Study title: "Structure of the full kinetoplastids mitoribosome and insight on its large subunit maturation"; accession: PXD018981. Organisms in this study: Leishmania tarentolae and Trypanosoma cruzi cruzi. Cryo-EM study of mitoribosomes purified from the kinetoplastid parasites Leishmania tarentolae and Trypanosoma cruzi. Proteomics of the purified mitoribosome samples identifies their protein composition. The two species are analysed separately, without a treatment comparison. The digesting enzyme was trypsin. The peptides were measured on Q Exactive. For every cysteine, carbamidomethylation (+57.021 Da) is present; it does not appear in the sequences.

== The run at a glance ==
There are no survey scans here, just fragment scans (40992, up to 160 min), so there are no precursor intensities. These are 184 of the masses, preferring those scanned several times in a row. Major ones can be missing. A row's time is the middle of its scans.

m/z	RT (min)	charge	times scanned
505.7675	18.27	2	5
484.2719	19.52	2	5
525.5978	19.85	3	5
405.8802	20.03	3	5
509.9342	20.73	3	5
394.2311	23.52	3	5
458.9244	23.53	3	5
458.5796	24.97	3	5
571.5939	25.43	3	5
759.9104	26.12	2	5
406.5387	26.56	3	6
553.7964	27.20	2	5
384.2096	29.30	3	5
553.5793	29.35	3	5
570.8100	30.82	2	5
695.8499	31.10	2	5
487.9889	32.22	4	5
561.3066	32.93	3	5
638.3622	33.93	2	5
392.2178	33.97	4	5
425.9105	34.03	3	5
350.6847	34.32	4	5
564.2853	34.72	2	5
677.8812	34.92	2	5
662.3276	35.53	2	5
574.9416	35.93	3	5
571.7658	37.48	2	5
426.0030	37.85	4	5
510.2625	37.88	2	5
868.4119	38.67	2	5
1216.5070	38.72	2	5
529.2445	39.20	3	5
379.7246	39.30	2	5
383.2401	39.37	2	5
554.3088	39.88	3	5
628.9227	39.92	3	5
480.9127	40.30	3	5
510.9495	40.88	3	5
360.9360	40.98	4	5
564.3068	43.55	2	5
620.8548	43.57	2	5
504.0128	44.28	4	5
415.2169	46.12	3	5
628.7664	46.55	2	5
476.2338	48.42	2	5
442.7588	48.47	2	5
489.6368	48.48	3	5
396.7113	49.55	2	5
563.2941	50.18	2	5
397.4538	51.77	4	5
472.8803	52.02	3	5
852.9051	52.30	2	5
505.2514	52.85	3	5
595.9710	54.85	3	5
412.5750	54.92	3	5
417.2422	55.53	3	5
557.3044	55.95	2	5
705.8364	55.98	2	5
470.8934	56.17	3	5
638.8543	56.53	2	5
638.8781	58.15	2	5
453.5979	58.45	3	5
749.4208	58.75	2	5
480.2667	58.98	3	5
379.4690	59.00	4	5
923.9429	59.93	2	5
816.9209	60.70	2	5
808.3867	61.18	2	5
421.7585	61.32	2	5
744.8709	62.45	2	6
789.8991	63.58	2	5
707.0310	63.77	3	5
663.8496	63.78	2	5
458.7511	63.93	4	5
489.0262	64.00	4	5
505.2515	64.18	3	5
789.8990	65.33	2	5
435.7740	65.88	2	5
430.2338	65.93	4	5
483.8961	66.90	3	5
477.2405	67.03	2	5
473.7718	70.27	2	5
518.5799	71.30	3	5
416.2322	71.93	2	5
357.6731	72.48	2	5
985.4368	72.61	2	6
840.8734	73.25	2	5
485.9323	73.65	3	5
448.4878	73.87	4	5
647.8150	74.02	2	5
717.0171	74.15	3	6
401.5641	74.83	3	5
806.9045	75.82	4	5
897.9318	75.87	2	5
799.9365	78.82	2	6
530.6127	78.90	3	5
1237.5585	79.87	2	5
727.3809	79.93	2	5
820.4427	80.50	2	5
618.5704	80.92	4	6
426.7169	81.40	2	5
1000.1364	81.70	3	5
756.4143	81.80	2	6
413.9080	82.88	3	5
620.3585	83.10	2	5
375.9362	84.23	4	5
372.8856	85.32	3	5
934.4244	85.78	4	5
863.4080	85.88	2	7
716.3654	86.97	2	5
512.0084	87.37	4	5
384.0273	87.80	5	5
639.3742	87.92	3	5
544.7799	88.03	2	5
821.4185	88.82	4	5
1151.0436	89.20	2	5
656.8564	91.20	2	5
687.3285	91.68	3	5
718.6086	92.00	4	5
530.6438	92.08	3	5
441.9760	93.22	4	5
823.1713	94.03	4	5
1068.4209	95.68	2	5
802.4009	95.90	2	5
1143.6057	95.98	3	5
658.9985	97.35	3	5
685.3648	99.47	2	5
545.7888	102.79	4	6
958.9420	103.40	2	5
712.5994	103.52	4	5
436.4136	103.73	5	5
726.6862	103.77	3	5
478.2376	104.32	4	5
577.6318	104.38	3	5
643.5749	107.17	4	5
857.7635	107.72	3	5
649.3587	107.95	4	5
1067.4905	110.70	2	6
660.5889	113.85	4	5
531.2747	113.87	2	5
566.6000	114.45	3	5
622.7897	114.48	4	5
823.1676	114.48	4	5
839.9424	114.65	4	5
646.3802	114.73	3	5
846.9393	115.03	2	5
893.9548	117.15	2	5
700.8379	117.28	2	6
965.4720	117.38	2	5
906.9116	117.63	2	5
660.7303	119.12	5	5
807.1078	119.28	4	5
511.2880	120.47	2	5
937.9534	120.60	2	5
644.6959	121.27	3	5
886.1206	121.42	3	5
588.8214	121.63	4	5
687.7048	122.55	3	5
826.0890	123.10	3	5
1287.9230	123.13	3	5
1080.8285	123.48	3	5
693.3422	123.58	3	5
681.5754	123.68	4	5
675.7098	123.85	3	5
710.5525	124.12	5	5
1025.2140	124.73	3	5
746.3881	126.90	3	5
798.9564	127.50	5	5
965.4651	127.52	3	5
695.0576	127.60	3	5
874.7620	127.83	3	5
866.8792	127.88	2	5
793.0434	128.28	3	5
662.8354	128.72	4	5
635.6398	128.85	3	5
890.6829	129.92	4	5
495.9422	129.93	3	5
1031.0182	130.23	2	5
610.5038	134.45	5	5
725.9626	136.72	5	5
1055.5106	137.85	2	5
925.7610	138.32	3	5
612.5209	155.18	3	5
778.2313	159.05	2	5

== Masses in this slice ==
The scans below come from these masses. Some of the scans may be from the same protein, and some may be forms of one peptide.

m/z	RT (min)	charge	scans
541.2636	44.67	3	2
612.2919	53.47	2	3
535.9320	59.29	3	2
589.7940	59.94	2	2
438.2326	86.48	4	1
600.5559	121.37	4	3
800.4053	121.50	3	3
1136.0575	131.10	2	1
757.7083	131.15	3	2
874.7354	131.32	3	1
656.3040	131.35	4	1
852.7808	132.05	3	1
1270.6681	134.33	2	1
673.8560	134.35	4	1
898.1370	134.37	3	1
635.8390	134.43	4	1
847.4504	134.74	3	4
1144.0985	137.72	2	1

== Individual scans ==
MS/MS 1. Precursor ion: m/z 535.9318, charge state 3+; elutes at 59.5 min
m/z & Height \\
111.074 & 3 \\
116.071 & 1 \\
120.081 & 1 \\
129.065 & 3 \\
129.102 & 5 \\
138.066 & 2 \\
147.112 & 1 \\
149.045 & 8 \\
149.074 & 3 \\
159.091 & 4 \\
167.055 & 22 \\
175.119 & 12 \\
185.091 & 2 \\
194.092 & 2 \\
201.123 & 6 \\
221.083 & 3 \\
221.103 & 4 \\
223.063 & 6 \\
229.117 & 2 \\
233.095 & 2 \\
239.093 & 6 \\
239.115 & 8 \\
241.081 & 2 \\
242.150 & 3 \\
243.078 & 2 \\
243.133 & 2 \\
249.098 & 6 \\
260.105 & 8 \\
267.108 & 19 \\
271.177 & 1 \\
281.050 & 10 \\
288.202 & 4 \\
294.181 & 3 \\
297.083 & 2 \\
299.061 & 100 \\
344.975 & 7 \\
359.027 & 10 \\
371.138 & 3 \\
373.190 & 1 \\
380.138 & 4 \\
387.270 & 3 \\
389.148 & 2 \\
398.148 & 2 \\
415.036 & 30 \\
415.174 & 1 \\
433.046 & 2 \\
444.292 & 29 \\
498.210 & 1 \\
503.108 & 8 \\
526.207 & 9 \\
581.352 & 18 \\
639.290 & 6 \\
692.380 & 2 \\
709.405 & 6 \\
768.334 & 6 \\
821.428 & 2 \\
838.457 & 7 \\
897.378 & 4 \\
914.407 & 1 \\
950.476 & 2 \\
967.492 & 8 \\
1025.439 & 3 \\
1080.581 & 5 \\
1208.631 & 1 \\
Peak annotations:
175.119,y1 +R
288.202,y2 +L
387.270,y3 +V
444.292,y4 +G
581.352,y5 +H
709.405,y6 +Q
838.457,y7 +E
967.492,y8 +E
1080.581,y9 +L
1208.631,y10 +Q
267.108,b2 +HE
398.148,b3 +M
526.207,b4 +Q
639.290,b5 +L
768.334,b6 +E
897.378,b7 +E
1025.439,b8 +Q
271.177,y2-NH3
692.380,y6-NH3
821.428,y7-NH3
950.476,y8-NH3
249.098,b2-H2O
380.138,b3-H2O
239.115,a2
498.210,a4
371.138,internal-EMQ-H2O
373.190,internal-MQL
389.148,internal-EMQ
Suggested sequence: HEMQLEEQHGVLR (secure, 99%)

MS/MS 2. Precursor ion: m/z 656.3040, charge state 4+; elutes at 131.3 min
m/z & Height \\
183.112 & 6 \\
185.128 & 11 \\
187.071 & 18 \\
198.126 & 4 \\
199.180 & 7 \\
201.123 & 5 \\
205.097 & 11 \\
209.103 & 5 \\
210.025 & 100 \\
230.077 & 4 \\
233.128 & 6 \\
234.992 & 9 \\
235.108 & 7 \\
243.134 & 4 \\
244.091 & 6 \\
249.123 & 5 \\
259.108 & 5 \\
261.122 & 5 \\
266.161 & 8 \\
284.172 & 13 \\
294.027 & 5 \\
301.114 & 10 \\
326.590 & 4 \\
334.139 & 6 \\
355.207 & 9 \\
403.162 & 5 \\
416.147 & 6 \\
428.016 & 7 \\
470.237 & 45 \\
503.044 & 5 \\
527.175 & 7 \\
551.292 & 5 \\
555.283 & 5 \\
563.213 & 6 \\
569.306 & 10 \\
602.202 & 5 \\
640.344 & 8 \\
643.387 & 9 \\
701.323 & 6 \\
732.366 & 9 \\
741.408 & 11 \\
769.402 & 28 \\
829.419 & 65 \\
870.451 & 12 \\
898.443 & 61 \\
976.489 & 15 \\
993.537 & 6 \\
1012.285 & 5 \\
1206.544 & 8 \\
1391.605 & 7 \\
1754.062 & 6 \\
Peak annotations:
284.172,y2 +HK
569.306,y5 +VDA
732.366,y6 +Y
829.419,y7 +P
976.489,y8 +F
1206.544,y10 +DD
355.207,b3 +RPT
470.237,b4 +D
769.402,b6 +WL
898.443,b7 +E
266.161,y2-H2O
551.292,y5-H2O
741.408,a6
870.451,a7
187.071,internal-GE
205.097,internal-FG
209.103,internal-AH
233.128,internal-PY-CO
243.134,internal-LE
244.091,internal-GEG
261.122,internal-PY
301.114,internal-GEGG
334.139,internal-EFG
403.162,internal-TDW
Suggested sequence: RPTDWLEFGEGGADDFPYVDAHK (secure, 99%)

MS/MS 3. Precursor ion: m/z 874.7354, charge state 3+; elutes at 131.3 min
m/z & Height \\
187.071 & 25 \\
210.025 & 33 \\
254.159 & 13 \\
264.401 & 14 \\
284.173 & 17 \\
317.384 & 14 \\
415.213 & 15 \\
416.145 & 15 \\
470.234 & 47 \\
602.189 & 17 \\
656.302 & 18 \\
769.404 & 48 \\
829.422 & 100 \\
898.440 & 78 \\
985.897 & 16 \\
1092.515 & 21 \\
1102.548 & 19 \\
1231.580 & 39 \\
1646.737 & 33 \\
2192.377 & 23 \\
Same neutral mass as scan 2, at another charge and at about the same time. Recurring here: that scan's b4, b6, b7, y2 and y7.
Peak annotations:
284.173,y2 +HK
829.422,y7
415.213,y7^2+
254.159,b2 +RP
470.234,b4 +TD
769.404,b6 +WL
898.440,b7 +E
1102.548,b9 +FG
1231.580,b10 +E
1646.737,b15
187.071,internal-GE
Suggested sequence: RPTDWLEFGEGGADDFPYVDAHK (probable, 90%)

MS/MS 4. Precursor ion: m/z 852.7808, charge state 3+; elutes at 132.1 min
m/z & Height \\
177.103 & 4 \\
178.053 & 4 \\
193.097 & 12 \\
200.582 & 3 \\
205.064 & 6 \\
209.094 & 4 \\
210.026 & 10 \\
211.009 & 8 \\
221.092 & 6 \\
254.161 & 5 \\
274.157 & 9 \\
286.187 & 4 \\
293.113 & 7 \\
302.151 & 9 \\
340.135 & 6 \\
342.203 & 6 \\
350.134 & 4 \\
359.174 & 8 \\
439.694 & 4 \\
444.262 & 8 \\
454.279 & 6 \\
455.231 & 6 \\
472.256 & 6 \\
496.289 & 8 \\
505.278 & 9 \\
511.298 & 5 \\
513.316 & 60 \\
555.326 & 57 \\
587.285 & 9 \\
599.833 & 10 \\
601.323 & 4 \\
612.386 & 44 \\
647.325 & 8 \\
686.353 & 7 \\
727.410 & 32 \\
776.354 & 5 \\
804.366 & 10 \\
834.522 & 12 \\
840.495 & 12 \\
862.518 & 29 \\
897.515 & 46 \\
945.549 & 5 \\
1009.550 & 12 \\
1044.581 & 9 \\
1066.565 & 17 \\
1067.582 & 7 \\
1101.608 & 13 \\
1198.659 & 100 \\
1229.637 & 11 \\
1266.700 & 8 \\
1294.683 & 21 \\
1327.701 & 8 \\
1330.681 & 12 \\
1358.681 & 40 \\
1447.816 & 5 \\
Peak annotations:
513.316,y4
612.386,y5 +V
727.410,y6 +D
840.495,y7 +L
897.515,y8 +G
1044.581,y9 +F
1101.608,y10 +G
1198.659,y11 +P
599.833,y11^2+
1327.701,y12 +E
254.161,b2 +RP
454.279,b4 +SL
555.326,b5 +T
862.518,b8 +PPL
1009.550,b9 +M[Oxidation]
505.278,b9^2+
1066.565,b10 +G
1229.637,b11 +Y
1358.681,b12 +E
496.289,y4-NH3
945.549,b9-CH4SO
1294.683,b12-CH4SO
834.522,a8
1330.681,a12
193.097,internal-GY-CO
205.064,internal-M[Oxidation]G
221.092,internal-GY
293.113,internal-YE
302.151,internal-PGF
350.134,internal-GYE
359.174,internal-PGFG
455.231,internal-PPLM[Oxidation]
472.256,internal-PGFGL
587.285,internal-PGFGLD
Suggested sequence: RPSLTPPLM[Oxidation]GYEPGFGLDVPQLR (secure, 99%)

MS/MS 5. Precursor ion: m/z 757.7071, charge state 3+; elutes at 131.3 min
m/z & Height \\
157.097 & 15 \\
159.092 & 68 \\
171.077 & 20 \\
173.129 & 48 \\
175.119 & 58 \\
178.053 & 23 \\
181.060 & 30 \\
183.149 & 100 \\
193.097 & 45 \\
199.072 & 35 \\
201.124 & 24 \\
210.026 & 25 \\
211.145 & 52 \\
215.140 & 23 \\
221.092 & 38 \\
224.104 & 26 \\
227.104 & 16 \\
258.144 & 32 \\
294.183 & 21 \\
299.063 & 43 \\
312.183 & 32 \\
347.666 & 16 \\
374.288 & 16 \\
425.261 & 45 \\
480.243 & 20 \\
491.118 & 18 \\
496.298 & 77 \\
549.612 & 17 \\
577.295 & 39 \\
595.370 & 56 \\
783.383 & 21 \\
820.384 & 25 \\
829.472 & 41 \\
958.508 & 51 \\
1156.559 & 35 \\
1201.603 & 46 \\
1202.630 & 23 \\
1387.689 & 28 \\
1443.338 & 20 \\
Peak annotations:
175.119,y1 +R
312.183,y2 +H
425.261,y3 +L
496.298,y4 +A
595.370,y5 +V
829.472,y7 +AY
958.508,y8 +E
1201.603,y10 +GW
1387.689,y12 +GE
199.072,b2-H2O
480.243,b5-H2O
157.097,internal-GV
183.149,internal-PL-CO
211.145,internal-PL
215.140,internal-LT
258.144,internal-TGV
159.092,imm W
Suggested sequence: ESAPLTGVEGEGWEAYVALHR (probable, 90%)

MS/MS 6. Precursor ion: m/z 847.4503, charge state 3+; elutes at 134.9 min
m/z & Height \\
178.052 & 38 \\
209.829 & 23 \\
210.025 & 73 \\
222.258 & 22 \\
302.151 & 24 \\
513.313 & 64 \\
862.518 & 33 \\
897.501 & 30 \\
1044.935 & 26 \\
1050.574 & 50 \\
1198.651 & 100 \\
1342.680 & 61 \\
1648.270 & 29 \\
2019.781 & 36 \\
Relative to scan 4, the neutral mass is about 15.99 Da lighter. Shared peaks include scan 4's b8, y4, y8 and y11. Shifted by that mass: that scan's b10 to 1050.574, b12 to 1342.680.
Peak annotations:
513.313,y4
897.501,y8
1198.651,y11 +PGF
862.518,b8
1050.574,b10 +MG
1342.680,b12 +YE
302.151,internal-LMG
Suggested sequence: RPSLTPPLMGYEPGFGLDVPQLR (uncertain, 60%); another sequence or form (uncertain, 40%)

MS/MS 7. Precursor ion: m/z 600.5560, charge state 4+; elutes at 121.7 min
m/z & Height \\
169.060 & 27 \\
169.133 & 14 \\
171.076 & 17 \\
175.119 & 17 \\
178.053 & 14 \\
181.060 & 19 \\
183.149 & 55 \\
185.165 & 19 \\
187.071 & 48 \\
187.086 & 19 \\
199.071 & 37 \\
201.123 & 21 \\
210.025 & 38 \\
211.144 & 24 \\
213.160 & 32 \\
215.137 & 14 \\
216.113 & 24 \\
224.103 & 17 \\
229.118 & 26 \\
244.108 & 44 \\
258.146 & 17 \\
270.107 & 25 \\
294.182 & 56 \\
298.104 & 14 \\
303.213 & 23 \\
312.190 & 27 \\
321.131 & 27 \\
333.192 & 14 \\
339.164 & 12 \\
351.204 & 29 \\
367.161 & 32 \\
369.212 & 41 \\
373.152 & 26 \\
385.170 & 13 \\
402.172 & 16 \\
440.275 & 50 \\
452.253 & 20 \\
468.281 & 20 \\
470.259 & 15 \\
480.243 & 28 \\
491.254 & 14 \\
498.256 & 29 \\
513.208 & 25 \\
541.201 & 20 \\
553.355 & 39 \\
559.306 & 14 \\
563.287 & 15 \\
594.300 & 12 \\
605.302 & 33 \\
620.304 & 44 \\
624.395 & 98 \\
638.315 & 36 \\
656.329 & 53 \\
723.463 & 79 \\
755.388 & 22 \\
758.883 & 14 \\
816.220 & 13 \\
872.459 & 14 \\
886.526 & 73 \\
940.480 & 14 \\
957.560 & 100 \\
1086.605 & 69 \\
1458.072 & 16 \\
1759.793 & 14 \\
Relative to scan 5, the neutral mass is about 128.10 Da heavier. Shifted by that mass: scan 5's y1 to 303.213 (y2 here), y2 to 440.275 (y3 here), y3 to 553.355 (y4 here), y4 to 624.395 (y5 here), y5 to 723.463 (y6 here).
Peak annotations:
303.213,y2 +RK
440.275,y3 +H
553.355,y4 +L
624.395,y5 +A
723.463,y6 +V
886.526,y7 +Y
957.560,y8 +A
1086.605,y9 +E
872.459,y15^2+
385.170,b4
498.256,b5 +L
656.329,b7 +TG
755.388,b8 +V
199.071,b2-H2O
270.107,b3-H2O
367.161,b4-H2O
480.243,b5-H2O
638.315,b7-H2O
470.259,a5
169.060,internal-EG-H2O
183.149,internal-PL-CO
187.071,internal-EG
201.123,internal-VE-CO
211.144,internal-PL
215.137,internal-LT
216.113,internal-GW-CO
229.118,internal-VE
244.108,internal-GW
258.146,internal-TGV
294.182,internal-PLT-H2O
312.190,internal-PLT
369.212,internal-SAPL
373.152,internal-EGW
468.281,internal-PLTGV
Suggested sequence: ESAPLTGVEGEGWEAYVALHRK (secure, 99%)

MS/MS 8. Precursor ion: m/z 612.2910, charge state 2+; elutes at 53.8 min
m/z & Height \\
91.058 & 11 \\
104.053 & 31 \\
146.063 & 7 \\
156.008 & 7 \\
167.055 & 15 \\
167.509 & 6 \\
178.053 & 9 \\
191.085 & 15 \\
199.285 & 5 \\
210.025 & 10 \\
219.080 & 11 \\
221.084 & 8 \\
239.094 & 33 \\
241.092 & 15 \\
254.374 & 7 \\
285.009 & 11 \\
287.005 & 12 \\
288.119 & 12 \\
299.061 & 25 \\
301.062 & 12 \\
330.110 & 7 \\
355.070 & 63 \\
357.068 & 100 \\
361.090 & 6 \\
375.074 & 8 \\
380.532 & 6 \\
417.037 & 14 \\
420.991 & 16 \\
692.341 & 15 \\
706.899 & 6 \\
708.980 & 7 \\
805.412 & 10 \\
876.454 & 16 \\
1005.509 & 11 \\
Peak annotations:
692.341,y5
805.412,y6 +L
876.454,y7 +A
1005.509,y8 +E
219.080,b2 +MS
330.110,b3-H2O
191.085,a2
288.119,internal-SEA
104.053,imm M
Suggested sequence: MSEALEEMRK (probable, 90%)

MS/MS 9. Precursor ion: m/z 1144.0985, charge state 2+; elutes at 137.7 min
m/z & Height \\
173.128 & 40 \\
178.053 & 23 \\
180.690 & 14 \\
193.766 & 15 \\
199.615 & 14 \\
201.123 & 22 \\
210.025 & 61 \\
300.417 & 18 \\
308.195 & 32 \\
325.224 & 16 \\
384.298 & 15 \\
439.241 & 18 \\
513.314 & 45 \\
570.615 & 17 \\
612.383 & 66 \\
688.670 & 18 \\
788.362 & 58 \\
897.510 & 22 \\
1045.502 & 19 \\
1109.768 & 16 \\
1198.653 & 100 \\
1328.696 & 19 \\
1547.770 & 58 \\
Relative to scan 4, the neutral mass is about 269.14 Da lighter. The peaks in common include that scan's y4, y5, y8 and y11.
Peak annotations:
513.314,y4
612.383,y5 +V
897.510,y8 +GLD
1198.653,y11 +PGF
1547.770,y14 +GYE
201.123,b2 +SL
173.128,a2
308.195,internal-PPL
Suggested sequence: SLTPPLMGYEPGFGLDVPQLR (probable, 90%)

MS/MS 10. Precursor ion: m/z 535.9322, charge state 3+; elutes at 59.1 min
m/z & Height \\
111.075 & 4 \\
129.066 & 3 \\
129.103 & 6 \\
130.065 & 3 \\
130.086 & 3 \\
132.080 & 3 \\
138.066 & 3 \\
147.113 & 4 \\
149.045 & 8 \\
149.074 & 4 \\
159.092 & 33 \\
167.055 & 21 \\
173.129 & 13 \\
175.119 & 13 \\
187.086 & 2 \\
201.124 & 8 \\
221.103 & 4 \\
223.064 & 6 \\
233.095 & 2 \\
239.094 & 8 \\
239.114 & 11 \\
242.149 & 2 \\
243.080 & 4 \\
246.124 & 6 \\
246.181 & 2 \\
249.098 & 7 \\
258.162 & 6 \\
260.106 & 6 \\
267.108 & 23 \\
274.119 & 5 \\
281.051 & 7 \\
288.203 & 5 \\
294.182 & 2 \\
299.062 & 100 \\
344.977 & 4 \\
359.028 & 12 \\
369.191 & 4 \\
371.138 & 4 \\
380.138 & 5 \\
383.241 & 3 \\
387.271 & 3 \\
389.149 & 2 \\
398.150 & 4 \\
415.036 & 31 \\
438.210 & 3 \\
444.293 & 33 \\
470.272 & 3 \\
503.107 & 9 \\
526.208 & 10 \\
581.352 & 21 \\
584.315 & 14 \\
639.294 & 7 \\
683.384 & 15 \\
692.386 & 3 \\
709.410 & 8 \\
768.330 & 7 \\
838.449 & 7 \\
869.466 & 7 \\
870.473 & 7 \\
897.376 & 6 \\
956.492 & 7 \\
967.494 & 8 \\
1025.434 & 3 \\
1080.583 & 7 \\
The same precursor as scan 1 and at about the same time. Shared peaks include that scan's y2, y3, y4, y5, y6, y7, y8 and y9.
Peak annotations:
175.119,y1 +R
288.203,y2 +L
387.271,y3 +V
444.293,y4 +G
581.352,y5 +H
709.410,y6 +Q
838.449,y7 +E
967.494,y8 +E
1080.583,y9 +L
267.108,b2 +HE
398.150,b3 +M
526.208,b4 +Q
639.294,b5 +L
768.330,b6 +E
897.376,b7 +E
1025.434,b8 +Q
692.386,y6-NH3
249.098,b2-H2O
380.138,b3-H2O
239.114,a2
371.138,internal-EMQ-H2O
389.149,internal-EMQ
Suggested sequence: HEMQLEEQHGVLR (secure, 99%)
Likely co-fragmented peptide: LSWVNSHVK (2+), giving y1 147.113, b2 201.124, y2 246.181, y3 383.241, y4 470.272, y5 584.315, y6 683.384, y7 869.466, y8 956.492

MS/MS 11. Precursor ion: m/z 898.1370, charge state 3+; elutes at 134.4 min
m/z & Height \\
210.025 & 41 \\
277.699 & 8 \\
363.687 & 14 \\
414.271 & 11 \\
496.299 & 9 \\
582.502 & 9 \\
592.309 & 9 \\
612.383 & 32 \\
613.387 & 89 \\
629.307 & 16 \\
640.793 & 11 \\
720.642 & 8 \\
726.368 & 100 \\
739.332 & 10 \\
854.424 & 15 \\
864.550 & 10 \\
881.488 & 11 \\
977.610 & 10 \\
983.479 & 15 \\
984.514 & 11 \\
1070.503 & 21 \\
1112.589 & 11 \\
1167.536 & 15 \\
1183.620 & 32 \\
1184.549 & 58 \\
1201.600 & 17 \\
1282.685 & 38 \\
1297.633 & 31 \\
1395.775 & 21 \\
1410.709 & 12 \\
Peak annotations:
629.307,y5
726.368,y6 +P
363.687,y6^2+
854.424,y7 +Q
983.479,y8 +E
1070.503,y9 +S
1184.549,y10 +N
1297.633,y11 +L
1410.709,y12 +L
1112.589,b10
1183.620,b11 +A
592.309,b11^2+
1282.685,b12 +V
1395.775,b13 +L
1167.536,y10-NH3
640.793,y11-NH3^2+
Suggested sequence: KLGLEEALEEAVLLNSEQPPGHYR (probable, 90%)

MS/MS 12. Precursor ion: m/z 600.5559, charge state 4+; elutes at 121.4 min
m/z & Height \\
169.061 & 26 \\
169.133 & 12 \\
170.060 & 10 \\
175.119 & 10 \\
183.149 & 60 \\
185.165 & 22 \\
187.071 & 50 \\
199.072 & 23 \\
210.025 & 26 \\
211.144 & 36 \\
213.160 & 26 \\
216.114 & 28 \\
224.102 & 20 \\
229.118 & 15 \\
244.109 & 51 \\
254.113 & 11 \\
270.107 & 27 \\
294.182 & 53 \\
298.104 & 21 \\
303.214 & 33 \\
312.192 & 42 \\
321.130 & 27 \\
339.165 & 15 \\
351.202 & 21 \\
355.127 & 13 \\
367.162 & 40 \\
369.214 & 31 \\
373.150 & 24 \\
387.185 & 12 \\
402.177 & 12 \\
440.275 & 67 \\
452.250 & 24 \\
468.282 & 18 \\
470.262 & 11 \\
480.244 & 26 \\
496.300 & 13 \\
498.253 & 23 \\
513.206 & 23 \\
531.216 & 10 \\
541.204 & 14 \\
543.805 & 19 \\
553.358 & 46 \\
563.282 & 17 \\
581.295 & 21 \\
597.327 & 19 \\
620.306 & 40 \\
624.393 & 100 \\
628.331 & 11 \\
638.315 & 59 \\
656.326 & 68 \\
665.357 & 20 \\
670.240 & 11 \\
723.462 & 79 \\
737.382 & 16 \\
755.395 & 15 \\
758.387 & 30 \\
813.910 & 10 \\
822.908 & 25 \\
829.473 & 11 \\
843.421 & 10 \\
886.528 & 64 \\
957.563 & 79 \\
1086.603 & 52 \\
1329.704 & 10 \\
The same precursor as scan 7 and at about the same time. The peaks in common include scan 7's y2, y3, y4, y5, y6, y7, y8 and y9.
Peak annotations:
303.214,y2 +RK
440.275,y3 +H
553.358,y4 +L
624.393,y5 +A
723.462,y6 +V
886.528,y7 +Y
957.563,y8 +A
1086.603,y9 +E
543.805,y9^2+
1329.704,y11 +GW
665.357,y11^2+
758.387,y13^2+ +GE
822.908,y14^2+ +E
498.253,b5
656.326,b7 +TG
755.395,b8 +V
628.331,y10-NH3^2+
813.910,y14-H2O^2+
199.072,b2-H2O
270.107,b3-H2O
367.162,b4-H2O
480.244,b5-H2O
581.295,b6-H2O
638.315,b7-H2O
737.382,b8-H2O
470.262,a5
169.061,internal-EG-H2O
183.149,internal-PL-CO
187.071,internal-EG
211.144,internal-PL
216.114,internal-GW-CO
229.118,internal-VE
244.109,internal-GW
294.182,internal-PLT-H2O
312.192,internal-PLT
369.214,internal-SAPL
373.150,internal-EGW
387.185,internal-TGVE
468.282,internal-PLTGV
597.327,internal-PLTGVE
Suggested sequence: ESAPLTGVEGEGWEAYVALHRK (secure, 99%)

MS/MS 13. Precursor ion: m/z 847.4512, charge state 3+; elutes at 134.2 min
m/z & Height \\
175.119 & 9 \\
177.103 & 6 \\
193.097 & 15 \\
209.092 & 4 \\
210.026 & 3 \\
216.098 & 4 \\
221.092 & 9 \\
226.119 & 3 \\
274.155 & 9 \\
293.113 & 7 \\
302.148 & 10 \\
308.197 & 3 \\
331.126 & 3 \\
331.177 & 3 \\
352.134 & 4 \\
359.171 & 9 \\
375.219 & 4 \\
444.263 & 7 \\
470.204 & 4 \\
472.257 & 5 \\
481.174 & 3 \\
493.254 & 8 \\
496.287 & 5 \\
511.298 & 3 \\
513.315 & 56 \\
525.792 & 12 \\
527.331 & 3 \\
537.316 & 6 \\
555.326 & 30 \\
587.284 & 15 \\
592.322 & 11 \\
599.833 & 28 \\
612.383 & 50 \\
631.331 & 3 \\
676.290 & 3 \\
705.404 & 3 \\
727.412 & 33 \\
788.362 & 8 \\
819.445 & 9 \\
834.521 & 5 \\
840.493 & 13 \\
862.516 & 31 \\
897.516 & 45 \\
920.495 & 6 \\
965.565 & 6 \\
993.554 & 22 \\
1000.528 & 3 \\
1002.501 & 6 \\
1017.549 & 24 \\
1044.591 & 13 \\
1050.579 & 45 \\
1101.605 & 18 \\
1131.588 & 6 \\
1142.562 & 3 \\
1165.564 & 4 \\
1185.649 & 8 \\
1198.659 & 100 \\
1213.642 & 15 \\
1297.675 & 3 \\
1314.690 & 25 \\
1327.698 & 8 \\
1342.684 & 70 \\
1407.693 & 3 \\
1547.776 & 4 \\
Compared with scan 4, the neutral mass is about 15.99 Da lighter. Shared peaks include that scan's y6, y7, y8, y9, y10, y11, y11^2+ and y12. Shifted by that mass: scan 4's b9 to 993.554, b10 to 1050.579, b11 to 1213.642, b12 to 1342.684.
Peak annotations:
175.119,y1 +R
513.315,y4 +PQL
612.383,y5 +V
727.412,y6 +D
840.493,y7 +L
897.516,y8 +G
1044.591,y9 +F
1101.605,y10 +G
1198.659,y11 +P
599.833,y11^2+
1327.698,y12 +E
1547.776,y14 +GY
555.326,b5
375.219,b7^2+ +PP
862.516,b8 +L
993.554,b9 +M
1050.579,b10 +G
525.792,b10^2+
1213.642,b11 +Y
1342.684,b12 +E
496.287,y4-NH3
537.316,b5-H2O
527.331,a5
834.521,a8
965.565,a9
1185.649,a11
1314.690,a12
193.097,internal-GY-CO
221.092,internal-GY
226.119,internal-PQ
293.113,internal-YE
302.148,internal-PGF
308.197,internal-PPL
352.134,internal-MGY
359.171,internal-PGFG
472.257,internal-PGFGL
481.174,internal-MGYE
587.284,internal-PGFGLD
Suggested sequence: RPSLTPPLMGYEPGFGLDVPQLR (secure, 99%)
Likely co-fragmented peptide: TNDSGVNQYGLRPVNSYDYLNPTNLVNFGR (4+), giving b2 216.098, b3 331.126, y4 493.254, y5 592.322, y6 705.404, y7 819.445, y8 920.495, y9 1017.549, y10 1131.588

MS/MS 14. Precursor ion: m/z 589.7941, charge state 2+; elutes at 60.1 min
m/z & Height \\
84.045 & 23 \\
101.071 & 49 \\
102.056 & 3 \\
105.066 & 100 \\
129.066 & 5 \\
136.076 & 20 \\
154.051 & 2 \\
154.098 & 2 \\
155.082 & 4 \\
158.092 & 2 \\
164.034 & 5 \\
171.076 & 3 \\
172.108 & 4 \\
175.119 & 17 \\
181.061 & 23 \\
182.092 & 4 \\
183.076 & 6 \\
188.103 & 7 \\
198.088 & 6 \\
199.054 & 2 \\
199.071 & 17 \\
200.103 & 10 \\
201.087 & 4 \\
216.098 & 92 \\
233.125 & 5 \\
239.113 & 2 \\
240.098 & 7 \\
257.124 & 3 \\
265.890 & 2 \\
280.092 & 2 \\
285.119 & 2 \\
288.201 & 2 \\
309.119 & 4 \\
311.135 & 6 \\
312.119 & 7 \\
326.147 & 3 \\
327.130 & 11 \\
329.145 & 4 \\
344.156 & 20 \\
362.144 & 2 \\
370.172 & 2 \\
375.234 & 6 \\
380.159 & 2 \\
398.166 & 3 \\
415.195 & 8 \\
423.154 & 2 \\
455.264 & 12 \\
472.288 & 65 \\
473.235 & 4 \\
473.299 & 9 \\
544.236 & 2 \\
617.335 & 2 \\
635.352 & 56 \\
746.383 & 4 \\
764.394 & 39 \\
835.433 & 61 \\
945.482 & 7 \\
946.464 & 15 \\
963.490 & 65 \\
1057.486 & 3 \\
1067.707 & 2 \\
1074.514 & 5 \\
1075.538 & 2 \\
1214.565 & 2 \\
Peak annotations:
175.119,y1 +R
288.201,y2 +L
375.234,y3 +S
472.288,y4 +P
635.352,y5 +Y
764.394,y6 +E
835.433,y7 +A
963.490,y8 +Q
216.098,b2 +SQ
344.156,b3 +Q
415.195,b4 +A
544.236,b5 +E
158.092,y1-NH3
455.264,y4-NH3
617.335,y5-H2O
746.383,y6-H2O
945.482,y8-H2O
946.464,y8-NH3
1074.514,y9-NH3
198.088,b2-H2O
199.071,b2-NH3
326.147,b3-H2O
327.130,b3-NH3
398.166,b4-NH3
188.103,a2
172.108,internal-QA-CO
183.076,internal-AE-H2O
200.103,internal-QA
201.087,internal-AE
257.124,internal-QQ
311.135,internal-QAE-H2O
329.145,internal-QAE
84.045,imm E-H2O
101.071,imm Q
102.056,imm E
136.076,imm Y
Suggested sequence: SQQAEYPSLR (secure, 99%)

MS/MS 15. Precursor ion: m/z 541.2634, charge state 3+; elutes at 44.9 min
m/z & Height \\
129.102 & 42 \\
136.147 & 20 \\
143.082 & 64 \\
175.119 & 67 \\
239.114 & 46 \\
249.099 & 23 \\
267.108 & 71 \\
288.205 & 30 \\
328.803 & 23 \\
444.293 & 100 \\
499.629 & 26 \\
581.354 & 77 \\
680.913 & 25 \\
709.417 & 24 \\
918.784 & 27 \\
Relative to scan 10, the neutral mass is about 15.99 Da heavier. The peaks in common include that scan's b2, y1, y2, y4, y5 and y6.
Peak annotations:
175.119,y1 +R
288.205,y2 +L
444.293,y4 +GV
581.354,y5 +H
709.417,y6 +Q
267.108,b2 +HE
249.099,b2-H2O
239.114,a2
Suggested sequence: HEM[Oxidation]QLEEQHGVLR (secure, 99%)

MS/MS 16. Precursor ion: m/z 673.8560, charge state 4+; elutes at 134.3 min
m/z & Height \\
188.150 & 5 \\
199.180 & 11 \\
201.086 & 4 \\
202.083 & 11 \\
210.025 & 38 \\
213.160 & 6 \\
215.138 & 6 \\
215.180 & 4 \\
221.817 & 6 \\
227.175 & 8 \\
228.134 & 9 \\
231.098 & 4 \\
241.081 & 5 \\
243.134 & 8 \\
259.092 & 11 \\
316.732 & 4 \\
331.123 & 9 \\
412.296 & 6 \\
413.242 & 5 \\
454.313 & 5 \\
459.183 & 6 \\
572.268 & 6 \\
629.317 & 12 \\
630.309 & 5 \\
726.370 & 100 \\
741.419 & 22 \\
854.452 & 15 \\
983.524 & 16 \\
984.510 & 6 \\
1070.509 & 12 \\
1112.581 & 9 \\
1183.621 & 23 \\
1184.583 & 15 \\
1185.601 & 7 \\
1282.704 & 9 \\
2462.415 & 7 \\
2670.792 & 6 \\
The same neutral mass as scan 11, at another charge and at about the same time. Recurring here: that scan's b10, b11, b12, y5, y6 and y9.
Peak annotations:
629.317,y5
726.370,y6 +P
1070.509,y9 +SEQ
412.296,b4
741.419,b7 +EEA
983.524,b9 +LE
1112.581,b10 +E
1183.621,b11 +A
1282.704,b12 +V
199.180,internal-LL-CO
201.086,internal-EA
202.083,internal-NS
213.160,internal-VL
215.138,internal-LE-CO
227.175,internal-LL
228.134,internal-LN
231.098,internal-EE-CO
241.081,internal-EE-H2O
243.134,internal-LE
259.092,internal-EE
331.123,internal-NSE
413.242,internal-LGLE
459.183,internal-NSEQ
Suggested sequence: KLGLEEALEEAVLLNSEQPPGHYR (probable, 90%)

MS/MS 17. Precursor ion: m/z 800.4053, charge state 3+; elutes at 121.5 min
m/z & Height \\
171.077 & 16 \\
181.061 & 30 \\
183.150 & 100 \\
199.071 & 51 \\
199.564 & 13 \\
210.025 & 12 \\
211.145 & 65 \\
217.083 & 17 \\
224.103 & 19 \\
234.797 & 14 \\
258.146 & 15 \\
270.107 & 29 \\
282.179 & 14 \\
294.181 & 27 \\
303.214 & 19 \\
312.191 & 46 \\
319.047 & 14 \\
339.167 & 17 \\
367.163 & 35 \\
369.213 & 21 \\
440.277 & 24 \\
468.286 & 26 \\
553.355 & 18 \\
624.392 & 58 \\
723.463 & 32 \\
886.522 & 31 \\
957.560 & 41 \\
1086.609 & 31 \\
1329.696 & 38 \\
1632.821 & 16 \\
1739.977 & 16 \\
Same neutral mass as scan 12, at another charge and at about the same time. The peaks in common include scan 12's y3, y4, y5, y6, y7, y8, y9 and y11.
Peak annotations:
303.214,y2 +RK
440.277,y3 +H
553.355,y4 +L
624.392,y5 +A
723.463,y6 +V
886.522,y7 +Y
957.560,y8 +A
1086.609,y9 +E
1329.696,y11 +GW
217.083,b2 +ES
199.071,b2-H2O
270.107,b3-H2O
367.163,b4-H2O
183.150,internal-PL-CO
211.145,internal-PL
258.146,internal-TGV
282.179,internal-APL
294.181,internal-PLT-H2O
312.191,internal-PLT
369.213,internal-SAPL
Suggested sequence: ESAPLTGVEGEGWEAYVALHRK (probable, 90%)

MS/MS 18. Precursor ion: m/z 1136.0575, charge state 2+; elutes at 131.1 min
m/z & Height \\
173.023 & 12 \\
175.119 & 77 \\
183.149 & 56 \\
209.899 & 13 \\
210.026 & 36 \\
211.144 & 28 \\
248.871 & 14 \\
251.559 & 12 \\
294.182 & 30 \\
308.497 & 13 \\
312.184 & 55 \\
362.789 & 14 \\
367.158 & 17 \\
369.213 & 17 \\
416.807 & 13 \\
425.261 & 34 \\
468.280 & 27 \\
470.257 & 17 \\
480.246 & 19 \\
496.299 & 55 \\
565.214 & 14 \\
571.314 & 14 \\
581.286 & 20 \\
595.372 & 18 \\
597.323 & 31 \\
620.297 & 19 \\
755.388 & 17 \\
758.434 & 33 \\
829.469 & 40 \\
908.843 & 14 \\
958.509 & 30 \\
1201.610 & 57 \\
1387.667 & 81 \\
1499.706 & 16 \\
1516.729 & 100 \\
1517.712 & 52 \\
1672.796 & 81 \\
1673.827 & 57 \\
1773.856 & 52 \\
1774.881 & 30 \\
Same neutral mass as scan 5, in a different charge state and at about the same time. Recurring here: that scan's y2, y3, y4, y5, y7, y8, y10 and y12.
Peak annotations:
175.119,y1 +R
312.184,y2 +H
425.261,y3 +L
496.299,y4 +A
595.372,y5 +V
758.434,y6 +Y
829.469,y7 +A
958.509,y8 +E
1201.610,y10 +GW
1387.667,y12 +GE
1516.729,y13 +E
1672.796,y15 +GV
1773.856,y16 +T
755.388,b8
1499.706,y13-NH3
367.158,b4-H2O
480.246,b5-H2O
581.286,b6-H2O
183.149,internal-PL-CO
211.144,internal-PL
369.213,internal-SAPL
468.280,internal-PLTGV
597.323,internal-PLTGVE
Suggested sequence: ESAPLTGVEGEGWEAYVALHR (secure, 99%)

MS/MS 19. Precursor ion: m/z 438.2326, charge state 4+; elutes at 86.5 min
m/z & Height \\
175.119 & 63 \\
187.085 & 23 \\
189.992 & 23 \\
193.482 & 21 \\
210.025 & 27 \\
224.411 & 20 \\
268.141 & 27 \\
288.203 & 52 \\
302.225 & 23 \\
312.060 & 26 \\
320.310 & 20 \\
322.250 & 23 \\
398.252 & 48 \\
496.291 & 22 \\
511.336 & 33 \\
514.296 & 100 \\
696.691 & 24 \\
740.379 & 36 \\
Peak annotations:
175.119,y1 +R
288.203,y2 +L
514.296,y4 +PE
398.252,b3 +QRL
511.336,b4 +I
496.291,y4-H2O
268.141,b2-NH3
740.379,b6-NH3
Suggested sequence: QRLIMDLHNDPELR (probable, 90%)

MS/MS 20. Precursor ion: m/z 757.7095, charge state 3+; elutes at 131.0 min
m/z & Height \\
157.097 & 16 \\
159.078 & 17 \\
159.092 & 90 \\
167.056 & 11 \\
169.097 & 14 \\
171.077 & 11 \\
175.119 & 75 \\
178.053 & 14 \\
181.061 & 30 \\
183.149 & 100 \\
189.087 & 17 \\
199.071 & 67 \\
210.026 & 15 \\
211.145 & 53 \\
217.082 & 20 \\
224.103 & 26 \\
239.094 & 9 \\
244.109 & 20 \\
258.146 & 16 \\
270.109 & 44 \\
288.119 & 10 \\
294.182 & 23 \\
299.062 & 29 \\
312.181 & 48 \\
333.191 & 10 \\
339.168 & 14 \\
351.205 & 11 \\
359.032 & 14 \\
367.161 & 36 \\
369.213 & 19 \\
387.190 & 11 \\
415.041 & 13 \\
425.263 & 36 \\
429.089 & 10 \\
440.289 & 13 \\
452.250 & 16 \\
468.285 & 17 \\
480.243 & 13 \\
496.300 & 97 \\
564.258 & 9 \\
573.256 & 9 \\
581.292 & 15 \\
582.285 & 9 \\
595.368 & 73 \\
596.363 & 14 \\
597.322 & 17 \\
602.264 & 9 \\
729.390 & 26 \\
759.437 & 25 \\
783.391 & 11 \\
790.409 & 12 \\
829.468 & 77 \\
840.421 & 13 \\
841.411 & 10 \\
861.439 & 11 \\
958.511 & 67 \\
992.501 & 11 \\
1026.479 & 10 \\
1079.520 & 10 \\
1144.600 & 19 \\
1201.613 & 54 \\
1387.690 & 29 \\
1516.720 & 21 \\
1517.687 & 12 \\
Same neutral mass as scan 18, in a different charge state and at about the same time. The peaks in common include that scan's y3, y4, y5, y7, y8, y10, y12 and y13.
Peak annotations:
175.119,y1 +R
312.181,y2 +H
425.263,y3 +L
496.300,y4 +A
595.368,y5 +V
829.468,y7 +AY
958.511,y8 +E
1144.600,y9 +W
1201.613,y10 +G
1387.690,y12 +GE
1516.720,y13 +E
992.501,y18^2+
217.082,b2 +ES
288.119,b3 +A
199.071,b2-H2O
270.109,b3-H2O
367.161,b4-H2O
480.243,b5-H2O
581.292,b6-H2O
189.087,a2
157.097,internal-GV
159.078,internal-SA
169.097,internal-AP
183.149,internal-PL-CO
211.145,internal-PL
244.109,internal-GW
258.146,internal-TGV
369.213,internal-SAPL
387.190,internal-TGVE
468.285,internal-PLTGV
597.322,internal-PLTGVE
159.092,imm W
Suggested sequence: ESAPLTGVEGEGWEAYVALHR (secure, 99%)

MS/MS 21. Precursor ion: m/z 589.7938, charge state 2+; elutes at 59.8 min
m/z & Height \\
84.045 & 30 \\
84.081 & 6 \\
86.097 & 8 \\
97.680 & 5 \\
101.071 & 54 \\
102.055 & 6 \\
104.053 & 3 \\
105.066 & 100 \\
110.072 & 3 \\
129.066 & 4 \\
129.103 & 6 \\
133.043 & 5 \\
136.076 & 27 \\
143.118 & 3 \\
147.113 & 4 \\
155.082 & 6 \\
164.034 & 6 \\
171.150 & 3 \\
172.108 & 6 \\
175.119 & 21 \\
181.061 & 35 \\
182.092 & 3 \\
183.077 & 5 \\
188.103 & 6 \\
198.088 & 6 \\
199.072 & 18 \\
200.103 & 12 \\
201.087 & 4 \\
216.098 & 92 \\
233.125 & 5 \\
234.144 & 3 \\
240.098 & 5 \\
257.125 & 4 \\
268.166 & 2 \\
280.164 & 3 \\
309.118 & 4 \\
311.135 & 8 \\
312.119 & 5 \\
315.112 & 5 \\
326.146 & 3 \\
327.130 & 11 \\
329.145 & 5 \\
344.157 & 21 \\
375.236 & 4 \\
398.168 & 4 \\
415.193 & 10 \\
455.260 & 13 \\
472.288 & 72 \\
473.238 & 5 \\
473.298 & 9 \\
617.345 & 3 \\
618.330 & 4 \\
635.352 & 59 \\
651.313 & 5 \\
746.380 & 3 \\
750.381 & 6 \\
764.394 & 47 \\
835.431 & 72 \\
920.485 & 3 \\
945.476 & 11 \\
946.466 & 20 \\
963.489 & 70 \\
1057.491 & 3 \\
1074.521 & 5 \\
The same precursor as scan 14 and at about the same time. The peaks in common include scan 14's b4, y1, y3, y4, y5, y6, y7 and y8.
Peak annotations:
175.119,y1 +R
375.236,y3 +SL
472.288,y4 +P
635.352,y5 +Y
764.394,y6 +E
835.431,y7 +A
963.489,y8 +Q
216.098,b2 +SQ
344.157,b3 +Q
415.193,b4 +A
455.260,y4-NH3
617.345,y5-H2O
618.330,y5-NH3
746.380,y6-H2O
945.476,y8-H2O
946.466,y8-NH3
473.238,y8-H2O^2+
1074.521,y9-NH3
198.088,b2-H2O
199.072,b2-NH3
326.146,b3-H2O
327.130,b3-NH3
398.168,b4-NH3
188.103,a2
172.108,internal-QA-CO
183.077,internal-AE-H2O
200.103,internal-QA
201.087,internal-AE
257.125,internal-QQ
311.135,internal-QAE-H2O
329.145,internal-QAE
84.045,imm E-H2O
86.097,imm L/I
101.071,imm Q
102.055,imm E
136.076,imm Y
Suggested sequence: SQQAEYPSLR (secure, 99%)
Likely co-fragmented peptide: CPGLVATNMSK (2+), giving y1 147.113, y2 234.144, b3 315.112, y6 651.313, y7 750.381, y9 920.485

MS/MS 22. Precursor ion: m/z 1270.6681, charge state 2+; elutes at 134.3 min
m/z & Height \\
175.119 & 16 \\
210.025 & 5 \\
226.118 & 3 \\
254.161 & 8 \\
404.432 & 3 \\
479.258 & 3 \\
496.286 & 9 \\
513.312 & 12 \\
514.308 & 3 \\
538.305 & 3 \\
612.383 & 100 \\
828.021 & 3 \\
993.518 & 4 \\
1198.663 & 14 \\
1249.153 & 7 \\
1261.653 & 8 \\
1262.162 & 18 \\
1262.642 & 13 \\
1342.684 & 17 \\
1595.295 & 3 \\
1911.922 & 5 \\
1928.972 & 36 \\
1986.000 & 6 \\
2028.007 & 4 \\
Same neutral mass as scan 13, in a different charge state and at about the same time. Recurring here: that scan's b12, y1, y4, y5 and y11.
Peak annotations:
175.119,y1 +R
513.312,y4 +PQL
612.383,y5 +V
1198.663,y11
1986.000,y18
993.518,y18^2+
254.161,b2 +RP
1342.684,b12
1928.972,b18
2028.007,b19 +V
496.286,y4-NH3
538.305,b5-NH3
1911.922,b18-NH3
1261.653,parent-H2O^2+
1262.162,parent-NH3^2+
226.118,internal-PQ
Suggested sequence: RPSLTPPLMGYEPGFGLDVPQLR (probable, 90%)

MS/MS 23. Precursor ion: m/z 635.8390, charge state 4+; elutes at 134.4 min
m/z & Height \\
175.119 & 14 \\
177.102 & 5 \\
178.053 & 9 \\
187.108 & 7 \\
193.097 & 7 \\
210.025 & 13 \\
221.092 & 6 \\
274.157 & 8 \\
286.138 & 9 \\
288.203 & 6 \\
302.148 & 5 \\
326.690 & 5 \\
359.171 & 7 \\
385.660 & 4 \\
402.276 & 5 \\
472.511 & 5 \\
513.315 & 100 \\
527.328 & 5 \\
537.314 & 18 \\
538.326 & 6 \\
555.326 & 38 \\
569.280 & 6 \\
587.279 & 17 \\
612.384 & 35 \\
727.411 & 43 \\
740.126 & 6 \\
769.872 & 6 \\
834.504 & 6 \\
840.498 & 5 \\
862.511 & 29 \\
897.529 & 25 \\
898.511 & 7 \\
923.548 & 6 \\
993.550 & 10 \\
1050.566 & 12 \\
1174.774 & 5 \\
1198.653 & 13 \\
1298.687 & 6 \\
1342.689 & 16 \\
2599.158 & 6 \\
The same neutral mass as scan 13, at another charge and at about the same time. Recurring here: scan 13's b12, y1, y4, y5, y6, y7, y8 and y11.
Peak annotations:
175.119,y1 +R
288.203,y2 +L
513.315,y4 +PQ
612.384,y5 +V
727.411,y6 +D
840.498,y7 +L
897.529,y8 +G
1198.653,y11 +PGF
555.326,b5
326.690,b6^2+ +P
862.511,b8 +PL
993.550,b9 +M
1050.566,b10 +G
1342.689,b12 +YE
537.314,b5-H2O
527.328,a5
193.097,internal-GY-CO
221.092,internal-GY
286.138,internal-GLD
302.148,internal-PGF
359.171,internal-PGFG
587.279,internal-PGFGLD
Suggested sequence: RPSLTPPLMGYEPGFGLDVPQLR (secure, 99%)

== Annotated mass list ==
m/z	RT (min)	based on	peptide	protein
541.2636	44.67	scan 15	HEM[Oxidation]QLEEQHGVLR	Uncharacterized protein (A0A640KQV2)
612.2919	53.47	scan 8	MSEALEEMRK	Uncharacterized protein (A0A640KQV2)
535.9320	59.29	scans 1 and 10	HEMQLEEQHGVLR	Uncharacterized protein (A0A640KQV2)
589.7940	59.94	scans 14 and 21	SQQAEYPSLR	Uncharacterized protein (A0A640KQV2)
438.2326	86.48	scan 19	QRLIMDLHNDPELR	Uncharacterized protein (A0A640KQV2)
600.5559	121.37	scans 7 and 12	ESAPLTGVEGEGWEAYVALHRK	Uncharacterized protein (A0A640KQV2)
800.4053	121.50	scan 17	ESAPLTGVEGEGWEAYVALHRK	Uncharacterized protein (A0A640KQV2)
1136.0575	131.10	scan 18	ESAPLTGVEGEGWEAYVALHR	Uncharacterized protein (A0A640KQV2)
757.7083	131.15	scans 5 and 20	ESAPLTGVEGEGWEAYVALHR	Uncharacterized protein (A0A640KQV2)
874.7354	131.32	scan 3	RPTDWLEFGEGGADDFPYVDAHK	Uncharacterized protein (A0A640KQV2)
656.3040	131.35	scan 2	RPTDWLEFGEGGADDFPYVDAHK	Uncharacterized protein (A0A640KQV2)
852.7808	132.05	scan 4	RPSLTPPLM[Oxidation]GYEPGFGLDVPQLR	Uncharacterized protein (A0A640KQV2)
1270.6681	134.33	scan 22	RPSLTPPLMGYEPGFGLDVPQLR	Uncharacterized protein (A0A640KQV2)
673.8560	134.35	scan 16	KLGLEEALEEAVLLNSEQPPGHYR	Uncharacterized protein (A0A640KQV2)
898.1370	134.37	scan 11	KLGLEEALEEAVLLNSEQPPGHYR	Uncharacterized protein (A0A640KQV2)
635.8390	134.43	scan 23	RPSLTPPLMGYEPGFGLDVPQLR	Uncharacterized protein (A0A640KQV2)
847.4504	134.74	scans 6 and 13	RPSLTPPLMGYEPGFGLDVPQLR	Uncharacterized protein (A0A640KQV2)
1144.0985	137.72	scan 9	SLTPPLMGYEPGFGLDVPQLR	Uncharacterized protein (A0A640KQV2)

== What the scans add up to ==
- Scans 1, 2, 3, 4, 5, 7, 8, 9, 10, 11, 12, 13, 14, 15, 16, 17, 18, 19, 20, 21, 22 and 23: 10 peptides of Uncharacterized protein (LtaPh_3315600, A0A640KQV2). These scans cover residues 97-185, 193-227 and 232-245 of its 293 residues. Scan 6 may belong here too.